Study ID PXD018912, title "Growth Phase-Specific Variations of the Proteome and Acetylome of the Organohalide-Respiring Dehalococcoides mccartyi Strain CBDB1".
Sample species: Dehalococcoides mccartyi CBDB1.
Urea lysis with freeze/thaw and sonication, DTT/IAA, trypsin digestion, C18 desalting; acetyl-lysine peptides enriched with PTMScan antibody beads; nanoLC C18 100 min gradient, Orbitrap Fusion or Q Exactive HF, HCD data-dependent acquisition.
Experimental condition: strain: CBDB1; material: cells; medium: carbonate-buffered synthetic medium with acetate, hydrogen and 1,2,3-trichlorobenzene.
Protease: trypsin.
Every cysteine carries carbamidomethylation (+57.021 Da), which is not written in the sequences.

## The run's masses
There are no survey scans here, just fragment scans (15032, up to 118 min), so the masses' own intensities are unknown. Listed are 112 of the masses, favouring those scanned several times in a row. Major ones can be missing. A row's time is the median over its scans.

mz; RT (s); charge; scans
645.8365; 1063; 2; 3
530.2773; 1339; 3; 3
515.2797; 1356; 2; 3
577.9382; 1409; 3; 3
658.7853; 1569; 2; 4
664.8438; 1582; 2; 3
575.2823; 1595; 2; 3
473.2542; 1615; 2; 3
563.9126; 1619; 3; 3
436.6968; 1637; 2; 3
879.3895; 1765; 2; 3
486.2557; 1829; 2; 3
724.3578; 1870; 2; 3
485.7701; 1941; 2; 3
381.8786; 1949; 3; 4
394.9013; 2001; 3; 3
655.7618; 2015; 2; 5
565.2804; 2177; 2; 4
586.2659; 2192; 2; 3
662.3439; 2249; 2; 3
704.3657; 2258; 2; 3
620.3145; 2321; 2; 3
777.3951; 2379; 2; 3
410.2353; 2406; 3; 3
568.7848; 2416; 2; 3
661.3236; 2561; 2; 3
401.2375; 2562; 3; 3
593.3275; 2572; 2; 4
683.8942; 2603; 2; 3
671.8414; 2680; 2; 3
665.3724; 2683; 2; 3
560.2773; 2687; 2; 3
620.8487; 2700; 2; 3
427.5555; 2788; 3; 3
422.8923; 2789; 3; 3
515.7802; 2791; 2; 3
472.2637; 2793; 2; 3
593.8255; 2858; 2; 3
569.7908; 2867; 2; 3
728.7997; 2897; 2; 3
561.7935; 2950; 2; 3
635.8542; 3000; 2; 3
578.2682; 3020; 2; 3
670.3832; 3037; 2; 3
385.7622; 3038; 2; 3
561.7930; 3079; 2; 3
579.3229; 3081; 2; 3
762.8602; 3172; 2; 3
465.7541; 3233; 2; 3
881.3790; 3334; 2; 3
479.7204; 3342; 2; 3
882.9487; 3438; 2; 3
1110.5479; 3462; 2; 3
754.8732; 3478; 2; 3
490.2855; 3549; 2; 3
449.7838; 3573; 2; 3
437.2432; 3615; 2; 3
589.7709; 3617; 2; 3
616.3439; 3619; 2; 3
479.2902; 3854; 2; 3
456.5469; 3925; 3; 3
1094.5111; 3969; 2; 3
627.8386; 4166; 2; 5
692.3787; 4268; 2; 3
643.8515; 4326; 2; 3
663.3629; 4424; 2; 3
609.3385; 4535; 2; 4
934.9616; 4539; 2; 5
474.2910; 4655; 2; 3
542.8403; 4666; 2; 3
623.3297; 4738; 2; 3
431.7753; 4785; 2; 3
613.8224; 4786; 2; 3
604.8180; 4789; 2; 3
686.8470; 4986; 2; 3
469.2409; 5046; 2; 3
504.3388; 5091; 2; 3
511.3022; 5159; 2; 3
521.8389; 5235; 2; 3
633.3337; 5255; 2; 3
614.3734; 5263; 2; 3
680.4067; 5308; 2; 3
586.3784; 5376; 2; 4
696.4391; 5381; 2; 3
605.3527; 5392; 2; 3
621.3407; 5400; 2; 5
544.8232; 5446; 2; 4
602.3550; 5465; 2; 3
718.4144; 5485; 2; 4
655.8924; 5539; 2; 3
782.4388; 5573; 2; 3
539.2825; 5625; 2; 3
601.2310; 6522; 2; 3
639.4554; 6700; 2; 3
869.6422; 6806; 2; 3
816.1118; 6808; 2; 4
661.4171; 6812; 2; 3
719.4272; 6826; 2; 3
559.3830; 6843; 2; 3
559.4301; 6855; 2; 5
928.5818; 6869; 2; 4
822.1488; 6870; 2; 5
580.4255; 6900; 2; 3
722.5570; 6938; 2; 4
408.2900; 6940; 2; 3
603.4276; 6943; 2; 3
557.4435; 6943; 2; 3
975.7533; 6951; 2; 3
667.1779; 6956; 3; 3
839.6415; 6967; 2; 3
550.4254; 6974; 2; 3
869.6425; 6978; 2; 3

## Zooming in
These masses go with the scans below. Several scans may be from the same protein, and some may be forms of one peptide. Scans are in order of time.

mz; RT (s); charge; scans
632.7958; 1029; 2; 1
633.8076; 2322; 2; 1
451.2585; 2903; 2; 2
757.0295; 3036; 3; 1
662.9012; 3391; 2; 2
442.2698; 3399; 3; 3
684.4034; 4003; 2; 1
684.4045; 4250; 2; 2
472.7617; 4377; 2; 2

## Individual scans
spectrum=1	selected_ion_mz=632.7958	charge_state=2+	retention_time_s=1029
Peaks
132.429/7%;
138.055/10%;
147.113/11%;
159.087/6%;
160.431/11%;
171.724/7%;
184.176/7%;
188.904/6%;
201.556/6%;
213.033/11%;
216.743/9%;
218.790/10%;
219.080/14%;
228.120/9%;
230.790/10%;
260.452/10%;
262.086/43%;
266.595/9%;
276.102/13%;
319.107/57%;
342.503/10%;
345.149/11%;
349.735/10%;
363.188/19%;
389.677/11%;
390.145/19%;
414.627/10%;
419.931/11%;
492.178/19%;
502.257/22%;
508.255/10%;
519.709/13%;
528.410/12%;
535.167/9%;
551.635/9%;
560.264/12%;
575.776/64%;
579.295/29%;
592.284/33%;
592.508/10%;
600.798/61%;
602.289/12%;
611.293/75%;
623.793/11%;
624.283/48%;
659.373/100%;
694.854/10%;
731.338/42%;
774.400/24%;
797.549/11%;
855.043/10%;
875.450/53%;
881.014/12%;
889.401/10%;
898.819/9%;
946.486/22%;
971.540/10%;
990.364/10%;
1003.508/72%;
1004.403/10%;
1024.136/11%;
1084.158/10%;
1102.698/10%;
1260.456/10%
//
Ions assigned: 659.373 (y6), 1003.508 (y10), 575.776 (y11 2+), 600.798 (prec-CH4SO 2+), 319.107 (b3), 875.450 (y8), 624.283 (prec-NH3 2+), 262.086 (b2), 774.400 (y7), 946.486 (y9), 502.257 (y10 2+), 390.145 (b4), 363.188 (y3), 276.102 (internal M(ox)GA), 623.793 (prec-H2O 2+), 147.113 (y1)
Likeliest peptide: (carb)-AM(ox)GATDPAKSEK
How sure: 90%

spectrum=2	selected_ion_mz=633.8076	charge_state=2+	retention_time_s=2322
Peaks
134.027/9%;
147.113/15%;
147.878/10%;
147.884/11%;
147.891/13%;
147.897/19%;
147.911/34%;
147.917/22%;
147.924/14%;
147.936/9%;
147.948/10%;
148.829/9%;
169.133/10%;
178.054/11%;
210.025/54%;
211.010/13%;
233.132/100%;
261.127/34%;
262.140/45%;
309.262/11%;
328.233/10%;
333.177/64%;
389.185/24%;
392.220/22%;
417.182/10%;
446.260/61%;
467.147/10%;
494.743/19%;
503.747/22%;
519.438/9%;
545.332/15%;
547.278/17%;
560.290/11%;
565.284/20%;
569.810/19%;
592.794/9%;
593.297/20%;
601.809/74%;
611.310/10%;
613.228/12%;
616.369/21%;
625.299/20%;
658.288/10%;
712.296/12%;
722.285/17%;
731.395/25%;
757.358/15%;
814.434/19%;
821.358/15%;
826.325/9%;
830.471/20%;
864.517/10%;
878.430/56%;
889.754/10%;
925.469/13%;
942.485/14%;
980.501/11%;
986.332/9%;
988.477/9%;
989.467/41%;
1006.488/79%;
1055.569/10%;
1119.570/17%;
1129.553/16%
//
Ions assigned: 233.132 (a2), 1006.488 (y9), 601.809 (prec-CH4SO 2+), 333.177 (y3), 446.260 (y4), 878.430 (y8), 262.140 (y2), 989.467 (y9-NH3), 261.127 (b2), 731.395 (y7), 389.185 (b3), 503.747 (y9 2+), 616.369 (y6), 625.299 (prec-NH3 2+), 814.434 (y8-CH4SO), 494.743 (y9-H2O 2+), 1119.570 (y10), 722.285 (b6), 545.332 (y5), 757.358 (b7-CH4SO), 147.113 (y1), 821.358 (b7), 942.485 (y9-CH4SO), 560.290 (y10 2+), 658.288 (b6-CH4SO), 1055.569 (y10-CH4SO), 988.477 (y9-H2O)
Likeliest peptide: M(ox)LQM(ox)DAVLADK
How sure: 99%

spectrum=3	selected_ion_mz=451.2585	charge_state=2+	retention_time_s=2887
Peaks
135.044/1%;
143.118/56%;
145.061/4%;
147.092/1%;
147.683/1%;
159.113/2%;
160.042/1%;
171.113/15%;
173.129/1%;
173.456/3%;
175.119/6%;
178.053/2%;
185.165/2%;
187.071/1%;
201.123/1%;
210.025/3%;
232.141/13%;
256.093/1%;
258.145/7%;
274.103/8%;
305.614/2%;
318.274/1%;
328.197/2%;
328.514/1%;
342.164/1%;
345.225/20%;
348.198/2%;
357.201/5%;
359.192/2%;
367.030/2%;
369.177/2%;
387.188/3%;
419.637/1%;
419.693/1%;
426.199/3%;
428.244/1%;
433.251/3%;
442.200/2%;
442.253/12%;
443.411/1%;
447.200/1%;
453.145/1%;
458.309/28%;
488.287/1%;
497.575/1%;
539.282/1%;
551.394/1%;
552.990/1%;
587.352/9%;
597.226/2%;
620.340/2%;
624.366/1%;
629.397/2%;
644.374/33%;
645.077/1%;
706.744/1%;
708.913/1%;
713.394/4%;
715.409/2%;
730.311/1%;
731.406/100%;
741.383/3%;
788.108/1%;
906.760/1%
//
Ions assigned: 731.406 (y7), 143.118 (a2), 644.374 (y6), 458.309 (y4), 345.225 (y3), 171.113 (b2), 232.141 (y2), 442.253 (prec-H2O 2+), 587.352 (y5), 274.103 (internal SGE), 258.145 (b3), 175.119 (y1), 357.201 (y7-H2O 2+), 713.394 (y7-H2O), 145.061 (internal SG), 426.199 (b5-H2O), 387.188 (internal LSGE), 328.197 (y3-NH3), 187.071 (internal GE), 201.123 (internal LS), 256.093 (internal SGE-H2O), 173.129 (internal LS-CO), 539.282 (b6-H2O)
Likeliest peptide: GLSGEILGR
How sure: 99%

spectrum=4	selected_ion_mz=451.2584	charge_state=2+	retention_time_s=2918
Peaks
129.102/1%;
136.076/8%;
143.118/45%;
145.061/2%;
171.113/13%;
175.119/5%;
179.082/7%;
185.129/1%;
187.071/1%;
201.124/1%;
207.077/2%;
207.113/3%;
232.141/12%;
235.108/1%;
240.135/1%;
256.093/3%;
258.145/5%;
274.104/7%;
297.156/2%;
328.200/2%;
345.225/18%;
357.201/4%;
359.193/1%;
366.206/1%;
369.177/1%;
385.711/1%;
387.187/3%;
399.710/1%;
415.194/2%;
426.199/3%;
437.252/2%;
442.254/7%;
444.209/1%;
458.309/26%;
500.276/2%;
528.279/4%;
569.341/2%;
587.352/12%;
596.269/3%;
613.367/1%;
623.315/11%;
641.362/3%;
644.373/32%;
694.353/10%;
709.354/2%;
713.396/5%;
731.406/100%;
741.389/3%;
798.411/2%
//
Same precursor as scan 3. The peaks in common include scan 3's b3, y1, y2, y3, y4, y5, y6 and y7.
Ions assigned: 731.406 (y7), 143.118 (a2), 644.373 (y6), 458.309 (y4), 345.225 (y3), 171.113 (b2), 587.352 (y5), 232.141 (y2), 274.104 (internal SGE), 442.254 (prec-H2O 2+), 175.119 (y1), 258.145 (b3), 713.396 (y7-H2O), 357.201 (y7-H2O 2+), 256.093 (internal SGE-H2O), 426.199 (b5-H2O), 387.187 (internal LSGE), 297.156 (b4-H2O), 145.061 (internal SG), 328.200 (y3-NH3), 569.341 (y5-H2O), 444.209 (b5), 187.071 (internal GE), 240.135 (b3-H2O), 366.206 (y7 2+), 201.124 (internal LS)
Likeliest peptide: GLSGEILGR
How sure: 99%

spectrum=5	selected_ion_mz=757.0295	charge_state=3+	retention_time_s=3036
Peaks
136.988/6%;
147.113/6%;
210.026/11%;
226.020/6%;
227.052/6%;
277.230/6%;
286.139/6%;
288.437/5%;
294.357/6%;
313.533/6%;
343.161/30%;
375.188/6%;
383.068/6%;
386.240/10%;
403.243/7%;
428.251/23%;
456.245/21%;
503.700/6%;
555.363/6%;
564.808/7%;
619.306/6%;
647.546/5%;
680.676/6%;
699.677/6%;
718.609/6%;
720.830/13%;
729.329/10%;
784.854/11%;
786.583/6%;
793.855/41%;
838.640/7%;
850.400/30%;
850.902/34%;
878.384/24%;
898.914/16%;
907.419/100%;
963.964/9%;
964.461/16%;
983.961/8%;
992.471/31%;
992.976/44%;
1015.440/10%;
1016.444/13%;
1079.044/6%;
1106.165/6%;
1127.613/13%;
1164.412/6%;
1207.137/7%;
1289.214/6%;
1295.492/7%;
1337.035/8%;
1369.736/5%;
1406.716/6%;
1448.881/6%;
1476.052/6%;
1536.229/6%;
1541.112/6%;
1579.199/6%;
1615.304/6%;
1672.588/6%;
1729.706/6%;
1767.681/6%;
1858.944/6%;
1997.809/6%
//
Ions assigned: 907.419 (y17 2+), 992.976 (y19 2+ iso1), 793.855 (y15 2+), 850.902 (y16 2+ iso1), 992.471 (y19 2+), 850.400 (y16 2+), 343.161 (b4), 878.384 (y9), 428.251 (a5), 456.245 (b5), 898.914 (y17-NH3 2+), 964.461 (y18 2+ iso1), 784.854 (y15-H2O 2+), 1015.440 (y10), 729.329 (y14 2+), 963.964 (y18 2+), 983.961 (y19-NH3 2+), 286.139 (b3), 699.677 (y20 3+), 147.113 (y1), 619.306 (y6)
Likeliest peptide: GDLGINIEQNTVHGSDSAENAK
How sure: 90%

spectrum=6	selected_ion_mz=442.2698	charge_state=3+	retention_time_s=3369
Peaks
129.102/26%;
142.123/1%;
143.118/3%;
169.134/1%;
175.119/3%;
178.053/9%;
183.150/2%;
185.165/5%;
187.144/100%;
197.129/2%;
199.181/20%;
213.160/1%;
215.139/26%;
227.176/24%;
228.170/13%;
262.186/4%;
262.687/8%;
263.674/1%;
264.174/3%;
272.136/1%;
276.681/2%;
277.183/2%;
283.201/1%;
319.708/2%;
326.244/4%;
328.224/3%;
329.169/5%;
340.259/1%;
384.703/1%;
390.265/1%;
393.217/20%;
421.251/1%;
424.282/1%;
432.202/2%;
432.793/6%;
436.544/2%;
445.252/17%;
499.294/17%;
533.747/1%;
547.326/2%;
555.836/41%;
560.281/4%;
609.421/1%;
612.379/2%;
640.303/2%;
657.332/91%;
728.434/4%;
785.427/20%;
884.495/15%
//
Ions assigned: 187.144 (a2), 657.332 (y6), 555.836 (y10 2+), 215.139 (b2), 227.176 (internal LL), 785.427 (y7), 199.181 (internal LL-CO), 393.217 (y7 2+), 445.252 (y4), 499.294 (y9 2+), 884.495 (y8), 228.170 (internal VK), 185.165 (internal LV-CO), 329.169 (y6 2+), 326.244 (internal LLV), 560.281 (y5), 175.119 (y1), 328.224 (b3), 612.379 (y11 2+), 640.303 (y6-NH3), 547.326 (y10-NH3 2+), 197.129 (b2-H2O), 384.703 (y7-NH3 2+), 213.160 (internal LV), 340.259 (internal LLL), 272.136 (y2-NH3)
Likeliest peptide: TLLLVKPDGVNR
How sure: 99%

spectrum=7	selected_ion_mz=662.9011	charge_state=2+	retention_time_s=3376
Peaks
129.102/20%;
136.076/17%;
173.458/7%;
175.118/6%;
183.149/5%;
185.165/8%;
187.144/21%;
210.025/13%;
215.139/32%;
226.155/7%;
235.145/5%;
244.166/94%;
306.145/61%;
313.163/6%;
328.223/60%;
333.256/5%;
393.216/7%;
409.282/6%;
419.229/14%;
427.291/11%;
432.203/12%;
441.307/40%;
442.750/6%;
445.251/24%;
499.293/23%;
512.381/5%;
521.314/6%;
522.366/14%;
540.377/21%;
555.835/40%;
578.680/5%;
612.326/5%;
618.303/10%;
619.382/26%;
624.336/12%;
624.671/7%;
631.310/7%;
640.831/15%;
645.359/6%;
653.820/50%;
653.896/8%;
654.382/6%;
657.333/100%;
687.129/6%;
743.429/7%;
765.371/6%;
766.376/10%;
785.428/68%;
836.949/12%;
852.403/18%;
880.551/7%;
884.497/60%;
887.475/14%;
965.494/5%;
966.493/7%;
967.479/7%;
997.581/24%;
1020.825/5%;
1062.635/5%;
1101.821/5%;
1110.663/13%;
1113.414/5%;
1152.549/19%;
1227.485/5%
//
Same neutral mass as scan 6, at another charge and at about the same time. Recurring here: that scan's y1, y4, y6, y7, y7 2+, y8, y9 2+ and y10 2+.
Ions assigned: 657.333 (y6), 785.428 (y7), 884.497 (y8), 328.223 (b3), 555.835 (y10 2+), 441.307 (b4), 215.139 (b2), 445.251 (y4), 997.581 (y9), 499.293 (y9 2+), 187.144 (a2), 540.377 (b5), 522.366 (b5-H2O), 1110.663 (y10), 653.896 (prec-H2O 2+), 880.551 (b8), 393.216 (y7 2+), 226.155 (internal KP), 442.750 (y8 2+), 175.118 (y1), 654.382 (prec-NH3 2+), 512.381 (a5)
Likeliest peptide: TLLLVKPDGVNR
How sure: 99%

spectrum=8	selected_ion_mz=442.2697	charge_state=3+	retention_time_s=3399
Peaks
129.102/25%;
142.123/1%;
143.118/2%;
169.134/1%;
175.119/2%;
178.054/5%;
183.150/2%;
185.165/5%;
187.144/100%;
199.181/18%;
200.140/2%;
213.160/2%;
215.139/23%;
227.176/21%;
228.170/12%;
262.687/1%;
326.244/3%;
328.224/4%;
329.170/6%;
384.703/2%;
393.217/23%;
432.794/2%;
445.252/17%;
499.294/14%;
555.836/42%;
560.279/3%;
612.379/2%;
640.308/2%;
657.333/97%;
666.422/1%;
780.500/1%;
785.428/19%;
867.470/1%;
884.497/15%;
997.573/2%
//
The same precursor as scan 6. Recurring here: scan 6's y6, y6 2+, y7, y7 2+, y8, y9 2+, y10 2+ and y11 2+.
Ions assigned: 187.144 (a2), 657.333 (y6), 555.836 (y10 2+), 215.139 (b2), 393.217 (y7 2+), 227.176 (internal LL), 785.428 (y7), 199.181 (internal LL-CO), 445.252 (y4), 884.497 (y8), 499.294 (y9 2+), 228.170 (internal VK), 329.170 (y6 2+), 185.165 (internal LV-CO), 328.224 (b3), 560.279 (y5), 326.244 (internal LLV), 384.703 (y7-NH3 2+), 175.119 (y1), 612.379 (y11 2+), 213.160 (internal LV), 640.308 (y6-NH3), 997.573 (y9), 867.470 (y8-NH3)
Likeliest peptide: TLLLVKPDGVNR
How sure: 99%

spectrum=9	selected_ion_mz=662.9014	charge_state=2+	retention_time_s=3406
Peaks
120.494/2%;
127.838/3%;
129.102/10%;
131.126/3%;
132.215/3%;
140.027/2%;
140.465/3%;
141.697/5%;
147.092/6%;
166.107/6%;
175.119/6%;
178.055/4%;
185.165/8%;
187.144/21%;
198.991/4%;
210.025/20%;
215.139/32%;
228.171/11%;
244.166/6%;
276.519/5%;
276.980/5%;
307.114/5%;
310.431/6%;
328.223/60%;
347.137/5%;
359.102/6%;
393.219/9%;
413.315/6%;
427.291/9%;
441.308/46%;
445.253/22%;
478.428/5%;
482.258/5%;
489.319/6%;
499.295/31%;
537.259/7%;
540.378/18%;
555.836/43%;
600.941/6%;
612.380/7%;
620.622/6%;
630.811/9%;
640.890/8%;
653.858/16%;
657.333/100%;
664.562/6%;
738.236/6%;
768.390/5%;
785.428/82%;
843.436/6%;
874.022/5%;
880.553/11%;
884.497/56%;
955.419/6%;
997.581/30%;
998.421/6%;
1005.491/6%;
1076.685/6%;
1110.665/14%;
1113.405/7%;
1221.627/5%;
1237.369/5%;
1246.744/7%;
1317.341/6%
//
Same precursor as scan 7. Recurring here: that scan's y6, y7, y7 2+, y8, y9, y9 2+, y10 and y10 2+.
Ions assigned: 657.333 (y6), 785.428 (y7), 328.223 (b3), 884.497 (y8), 441.308 (b4), 555.836 (y10 2+), 215.139 (b2), 499.295 (y9 2+), 997.581 (y9), 445.253 (y4), 187.144 (a2), 540.378 (b5), 1110.665 (y10), 880.553 (b8), 228.171 (internal VK), 393.219 (y7 2+), 612.380 (y11 2+), 413.315 (a4), 175.119 (y1)
Likeliest peptide: TLLLVKPDGVNR
How sure: 99%

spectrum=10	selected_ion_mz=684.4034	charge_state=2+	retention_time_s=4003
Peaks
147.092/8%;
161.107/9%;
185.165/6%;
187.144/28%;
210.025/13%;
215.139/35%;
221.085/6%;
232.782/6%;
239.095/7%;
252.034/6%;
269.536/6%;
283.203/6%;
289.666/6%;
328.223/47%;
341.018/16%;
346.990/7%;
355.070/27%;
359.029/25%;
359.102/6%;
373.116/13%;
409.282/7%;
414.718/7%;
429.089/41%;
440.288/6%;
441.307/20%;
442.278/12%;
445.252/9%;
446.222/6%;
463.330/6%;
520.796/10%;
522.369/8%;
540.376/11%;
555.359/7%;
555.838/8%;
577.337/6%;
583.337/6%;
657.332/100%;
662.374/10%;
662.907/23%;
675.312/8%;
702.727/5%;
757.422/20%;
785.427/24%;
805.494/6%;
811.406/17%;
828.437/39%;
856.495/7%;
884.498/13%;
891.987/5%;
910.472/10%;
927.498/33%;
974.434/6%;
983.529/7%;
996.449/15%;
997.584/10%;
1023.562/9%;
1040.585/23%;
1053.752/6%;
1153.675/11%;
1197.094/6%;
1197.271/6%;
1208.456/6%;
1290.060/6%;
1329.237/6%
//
Compared with scan 9, the neutral mass is about 43.00 Da heavier. Recurring here: that scan's b2, b3, b4, b5, y4 and y6. Shifted by that mass, divided by the ion's charge: scan 9's y7 to 828.437, y7 2+ to 414.718, y8 to 927.498, y9 to 1040.585, y9 2+ to 520.796.
Ions assigned: 657.332 (y6), 328.223 (b3), 828.437 (y7), 215.139 (b2), 927.498 (y8), 187.144 (a2), 1040.585 (y9), 441.307 (b4), 811.406 (y7-NH3), 1153.675 (y10), 540.376 (b5), 910.472 (y8-NH3), 520.796 (y9 2+), 1023.562 (y9-NH3), 445.252 (y4), 522.369 (b5-H2O), 414.718 (y7 2+), 577.337 (y10 2+)
Likeliest peptide: TLLLVK(carb)PDGVNR
How sure: 90%

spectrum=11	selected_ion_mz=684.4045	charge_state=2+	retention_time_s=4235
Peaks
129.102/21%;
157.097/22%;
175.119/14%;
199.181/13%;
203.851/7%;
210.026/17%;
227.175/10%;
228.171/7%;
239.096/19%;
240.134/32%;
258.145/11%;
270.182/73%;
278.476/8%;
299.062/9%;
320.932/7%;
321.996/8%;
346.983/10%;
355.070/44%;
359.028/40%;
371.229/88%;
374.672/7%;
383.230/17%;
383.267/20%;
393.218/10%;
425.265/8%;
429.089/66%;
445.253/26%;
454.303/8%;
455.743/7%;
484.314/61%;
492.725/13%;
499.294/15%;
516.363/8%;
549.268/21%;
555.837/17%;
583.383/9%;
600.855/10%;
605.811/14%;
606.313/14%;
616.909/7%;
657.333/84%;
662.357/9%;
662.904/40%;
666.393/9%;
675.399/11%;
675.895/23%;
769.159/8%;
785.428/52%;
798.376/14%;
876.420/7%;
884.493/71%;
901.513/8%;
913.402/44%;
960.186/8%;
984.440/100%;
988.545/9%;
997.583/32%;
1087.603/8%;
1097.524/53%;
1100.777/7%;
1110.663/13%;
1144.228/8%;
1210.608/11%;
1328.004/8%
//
Relative to scan 9, this peptide measures about 43.01 Da heavier. Recurring here: scan 9's y6, y7, y7 2+, y8, y9, y9 2+, y10 and y10 2+. Moved by the same mass: that scan's b2 to 258.145, b3 to 371.229, b4 to 484.314, b5 to 583.383.
Ions assigned: 371.229 (b3), 657.333 (y6), 884.493 (y8), 484.314 (b4), 785.428 (y7), 240.134 (b2-H2O), 997.583 (y9), 445.253 (y4), 675.895 (prec-NH3 2+), 555.837 (y10 2+), 499.294 (y9 2+), 175.119 (y1), 1110.663 (y10), 258.145 (b2), 675.399 (prec-H2O 2+), 393.218 (y7 2+), 583.383 (b5)
Likeliest peptide: (carb)-TLLLVKPDGVNR
How sure: 85%
Next best: another sequence or form [15%]

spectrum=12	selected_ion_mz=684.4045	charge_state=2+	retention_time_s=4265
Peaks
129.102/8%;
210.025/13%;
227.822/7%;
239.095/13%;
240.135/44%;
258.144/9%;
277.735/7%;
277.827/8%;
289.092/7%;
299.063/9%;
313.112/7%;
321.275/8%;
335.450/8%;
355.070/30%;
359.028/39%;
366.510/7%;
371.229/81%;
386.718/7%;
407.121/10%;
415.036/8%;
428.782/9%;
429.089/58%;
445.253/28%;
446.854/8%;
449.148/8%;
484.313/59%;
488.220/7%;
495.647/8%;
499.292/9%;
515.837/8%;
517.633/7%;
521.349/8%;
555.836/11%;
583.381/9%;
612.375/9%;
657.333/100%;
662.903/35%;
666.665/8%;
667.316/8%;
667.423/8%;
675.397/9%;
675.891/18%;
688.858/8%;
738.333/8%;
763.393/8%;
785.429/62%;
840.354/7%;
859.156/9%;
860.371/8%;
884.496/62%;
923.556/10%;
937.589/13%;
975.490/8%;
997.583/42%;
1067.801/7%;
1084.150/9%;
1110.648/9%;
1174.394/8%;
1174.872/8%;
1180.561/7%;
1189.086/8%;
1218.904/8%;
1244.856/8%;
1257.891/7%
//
Same precursor as scan 11. Recurring here: that scan's b5, y4, y6, y7, y8, y9, y9 2+ and y10 2+.
Ions assigned: 657.333 (y6), 371.229 (b3), 785.429 (y7), 884.496 (y8), 484.313 (b4), 240.135 (b2-H2O), 997.583 (y9), 445.253 (y4), 675.891 (prec-NH3 2+), 555.836 (y10 2+), 923.556 (b8), 499.292 (y9 2+), 612.375 (y11 2+), 258.144 (b2), 675.397 (prec-H2O 2+), 583.381 (b5)
Likeliest peptide: (carb)-TLLLVKPDGVNR
How sure: 90%

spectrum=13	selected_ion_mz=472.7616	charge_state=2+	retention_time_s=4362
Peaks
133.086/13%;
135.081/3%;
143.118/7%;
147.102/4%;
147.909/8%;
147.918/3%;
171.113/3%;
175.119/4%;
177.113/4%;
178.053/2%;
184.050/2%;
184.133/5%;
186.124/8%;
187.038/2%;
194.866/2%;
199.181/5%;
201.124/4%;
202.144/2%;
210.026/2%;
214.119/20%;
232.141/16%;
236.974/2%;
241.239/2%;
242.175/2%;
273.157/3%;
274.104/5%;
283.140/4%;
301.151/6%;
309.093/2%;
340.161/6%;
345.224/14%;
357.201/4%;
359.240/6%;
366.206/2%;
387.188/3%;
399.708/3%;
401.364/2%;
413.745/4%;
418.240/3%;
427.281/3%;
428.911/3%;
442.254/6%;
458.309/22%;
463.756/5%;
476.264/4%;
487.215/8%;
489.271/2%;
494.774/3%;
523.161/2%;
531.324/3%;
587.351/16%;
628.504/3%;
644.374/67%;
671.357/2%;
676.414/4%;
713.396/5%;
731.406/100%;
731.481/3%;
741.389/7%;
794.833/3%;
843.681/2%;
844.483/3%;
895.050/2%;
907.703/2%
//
Compared with scan 3, this peptide measures about 43.01 Da heavier. Recurring here: that scan's y1, y2, y3, y4, y5, y6 and y7. Shifted by that mass: that scan's b2 to 214.119, b3 to 301.151.
Ions assigned: 731.406 (y7), 644.374 (y6), 458.309 (y4), 214.119 (b2), 232.141 (y2), 587.351 (y5), 345.224 (y3), 186.124 (a2), 487.215 (b5), 143.118 (internal LG-CO), 340.161 (b4-H2O), 301.151 (b3), 274.104 (internal SGE), 463.756 (prec-H2O 2+), 283.140 (b3-H2O), 175.119 (y1), 357.201 (y7-H2O 2+), 201.124 (internal LS), 413.745 (y8-H2O 2+), 387.188 (internal LSGE), 844.483 (y8), 171.113 (internal LG), 273.157 (a3), 366.206 (y7 2+)
Likeliest peptide: (carb)-GLSGEILGR
How sure: 85%
Next best: another sequence or form [15%]

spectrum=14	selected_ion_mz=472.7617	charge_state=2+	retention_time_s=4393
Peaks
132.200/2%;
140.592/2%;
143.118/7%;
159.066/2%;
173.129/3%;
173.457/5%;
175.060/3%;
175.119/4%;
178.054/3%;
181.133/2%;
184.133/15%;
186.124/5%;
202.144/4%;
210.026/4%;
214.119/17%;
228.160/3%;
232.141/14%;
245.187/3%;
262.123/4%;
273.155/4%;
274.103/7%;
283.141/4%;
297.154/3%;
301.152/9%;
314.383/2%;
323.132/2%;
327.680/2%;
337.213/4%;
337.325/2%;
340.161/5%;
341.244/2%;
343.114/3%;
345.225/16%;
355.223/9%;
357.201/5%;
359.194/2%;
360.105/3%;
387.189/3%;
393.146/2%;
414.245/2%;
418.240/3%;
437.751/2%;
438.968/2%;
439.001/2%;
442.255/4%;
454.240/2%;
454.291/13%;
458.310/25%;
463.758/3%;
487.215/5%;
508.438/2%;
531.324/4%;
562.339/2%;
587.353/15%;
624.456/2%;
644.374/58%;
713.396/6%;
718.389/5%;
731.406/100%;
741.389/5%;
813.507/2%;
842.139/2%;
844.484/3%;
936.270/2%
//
The same precursor as scan 13. Shared peaks include that scan's y1, y2, y3, y4, y5, y6, y7 and y8.
Ions assigned: 731.406 (y7), 644.374 (y6), 458.310 (y4), 214.119 (b2), 345.225 (y3), 587.353 (y5), 232.141 (y2), 301.152 (b3), 274.103 (internal SGE), 340.161 (b4-H2O), 487.215 (b5), 357.201 (y7-H2O 2+), 186.124 (a2), 175.119 (y1), 283.141 (b3-H2O), 273.155 (a3), 463.758 (prec-H2O 2+), 844.484 (y8), 387.189 (internal LSGE)
Likeliest peptide: (carb)-GLSGEILGR
How sure: 85%
Next best: another sequence or form [15%]

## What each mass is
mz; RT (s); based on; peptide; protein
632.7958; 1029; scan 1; (carb)-AM(ox)GATDPAKSEK; ndk
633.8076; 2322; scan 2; M(ox)LQM(ox)DAVLADK; ndk
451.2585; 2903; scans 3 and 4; GLSGEILGR; ndk
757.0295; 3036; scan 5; GDLGINIEQNTVHGSDSAENAK; ndk
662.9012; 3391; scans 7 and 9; TLLLVKPDGVNR; ndk
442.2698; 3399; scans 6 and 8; TLLLVKPDGVNR; ndk
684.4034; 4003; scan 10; TLLLVK(carb)PDGVNR; ndk
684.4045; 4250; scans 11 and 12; (carb)-TLLLVKPDGVNR; ndk
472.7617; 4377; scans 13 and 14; (carb)-GLSGEILGR; ndk

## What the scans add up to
- Scans 1, 2, 3, 4, 5, 6, 7, 8, 9, 10, 11, 12, 13 and 14: 5 peptides of Nucleoside diphosphate kinase (ndk, Q3ZZF6). These scans cover residues 4-24, 37-47, 87-98 and 103-124 of its 142 residues.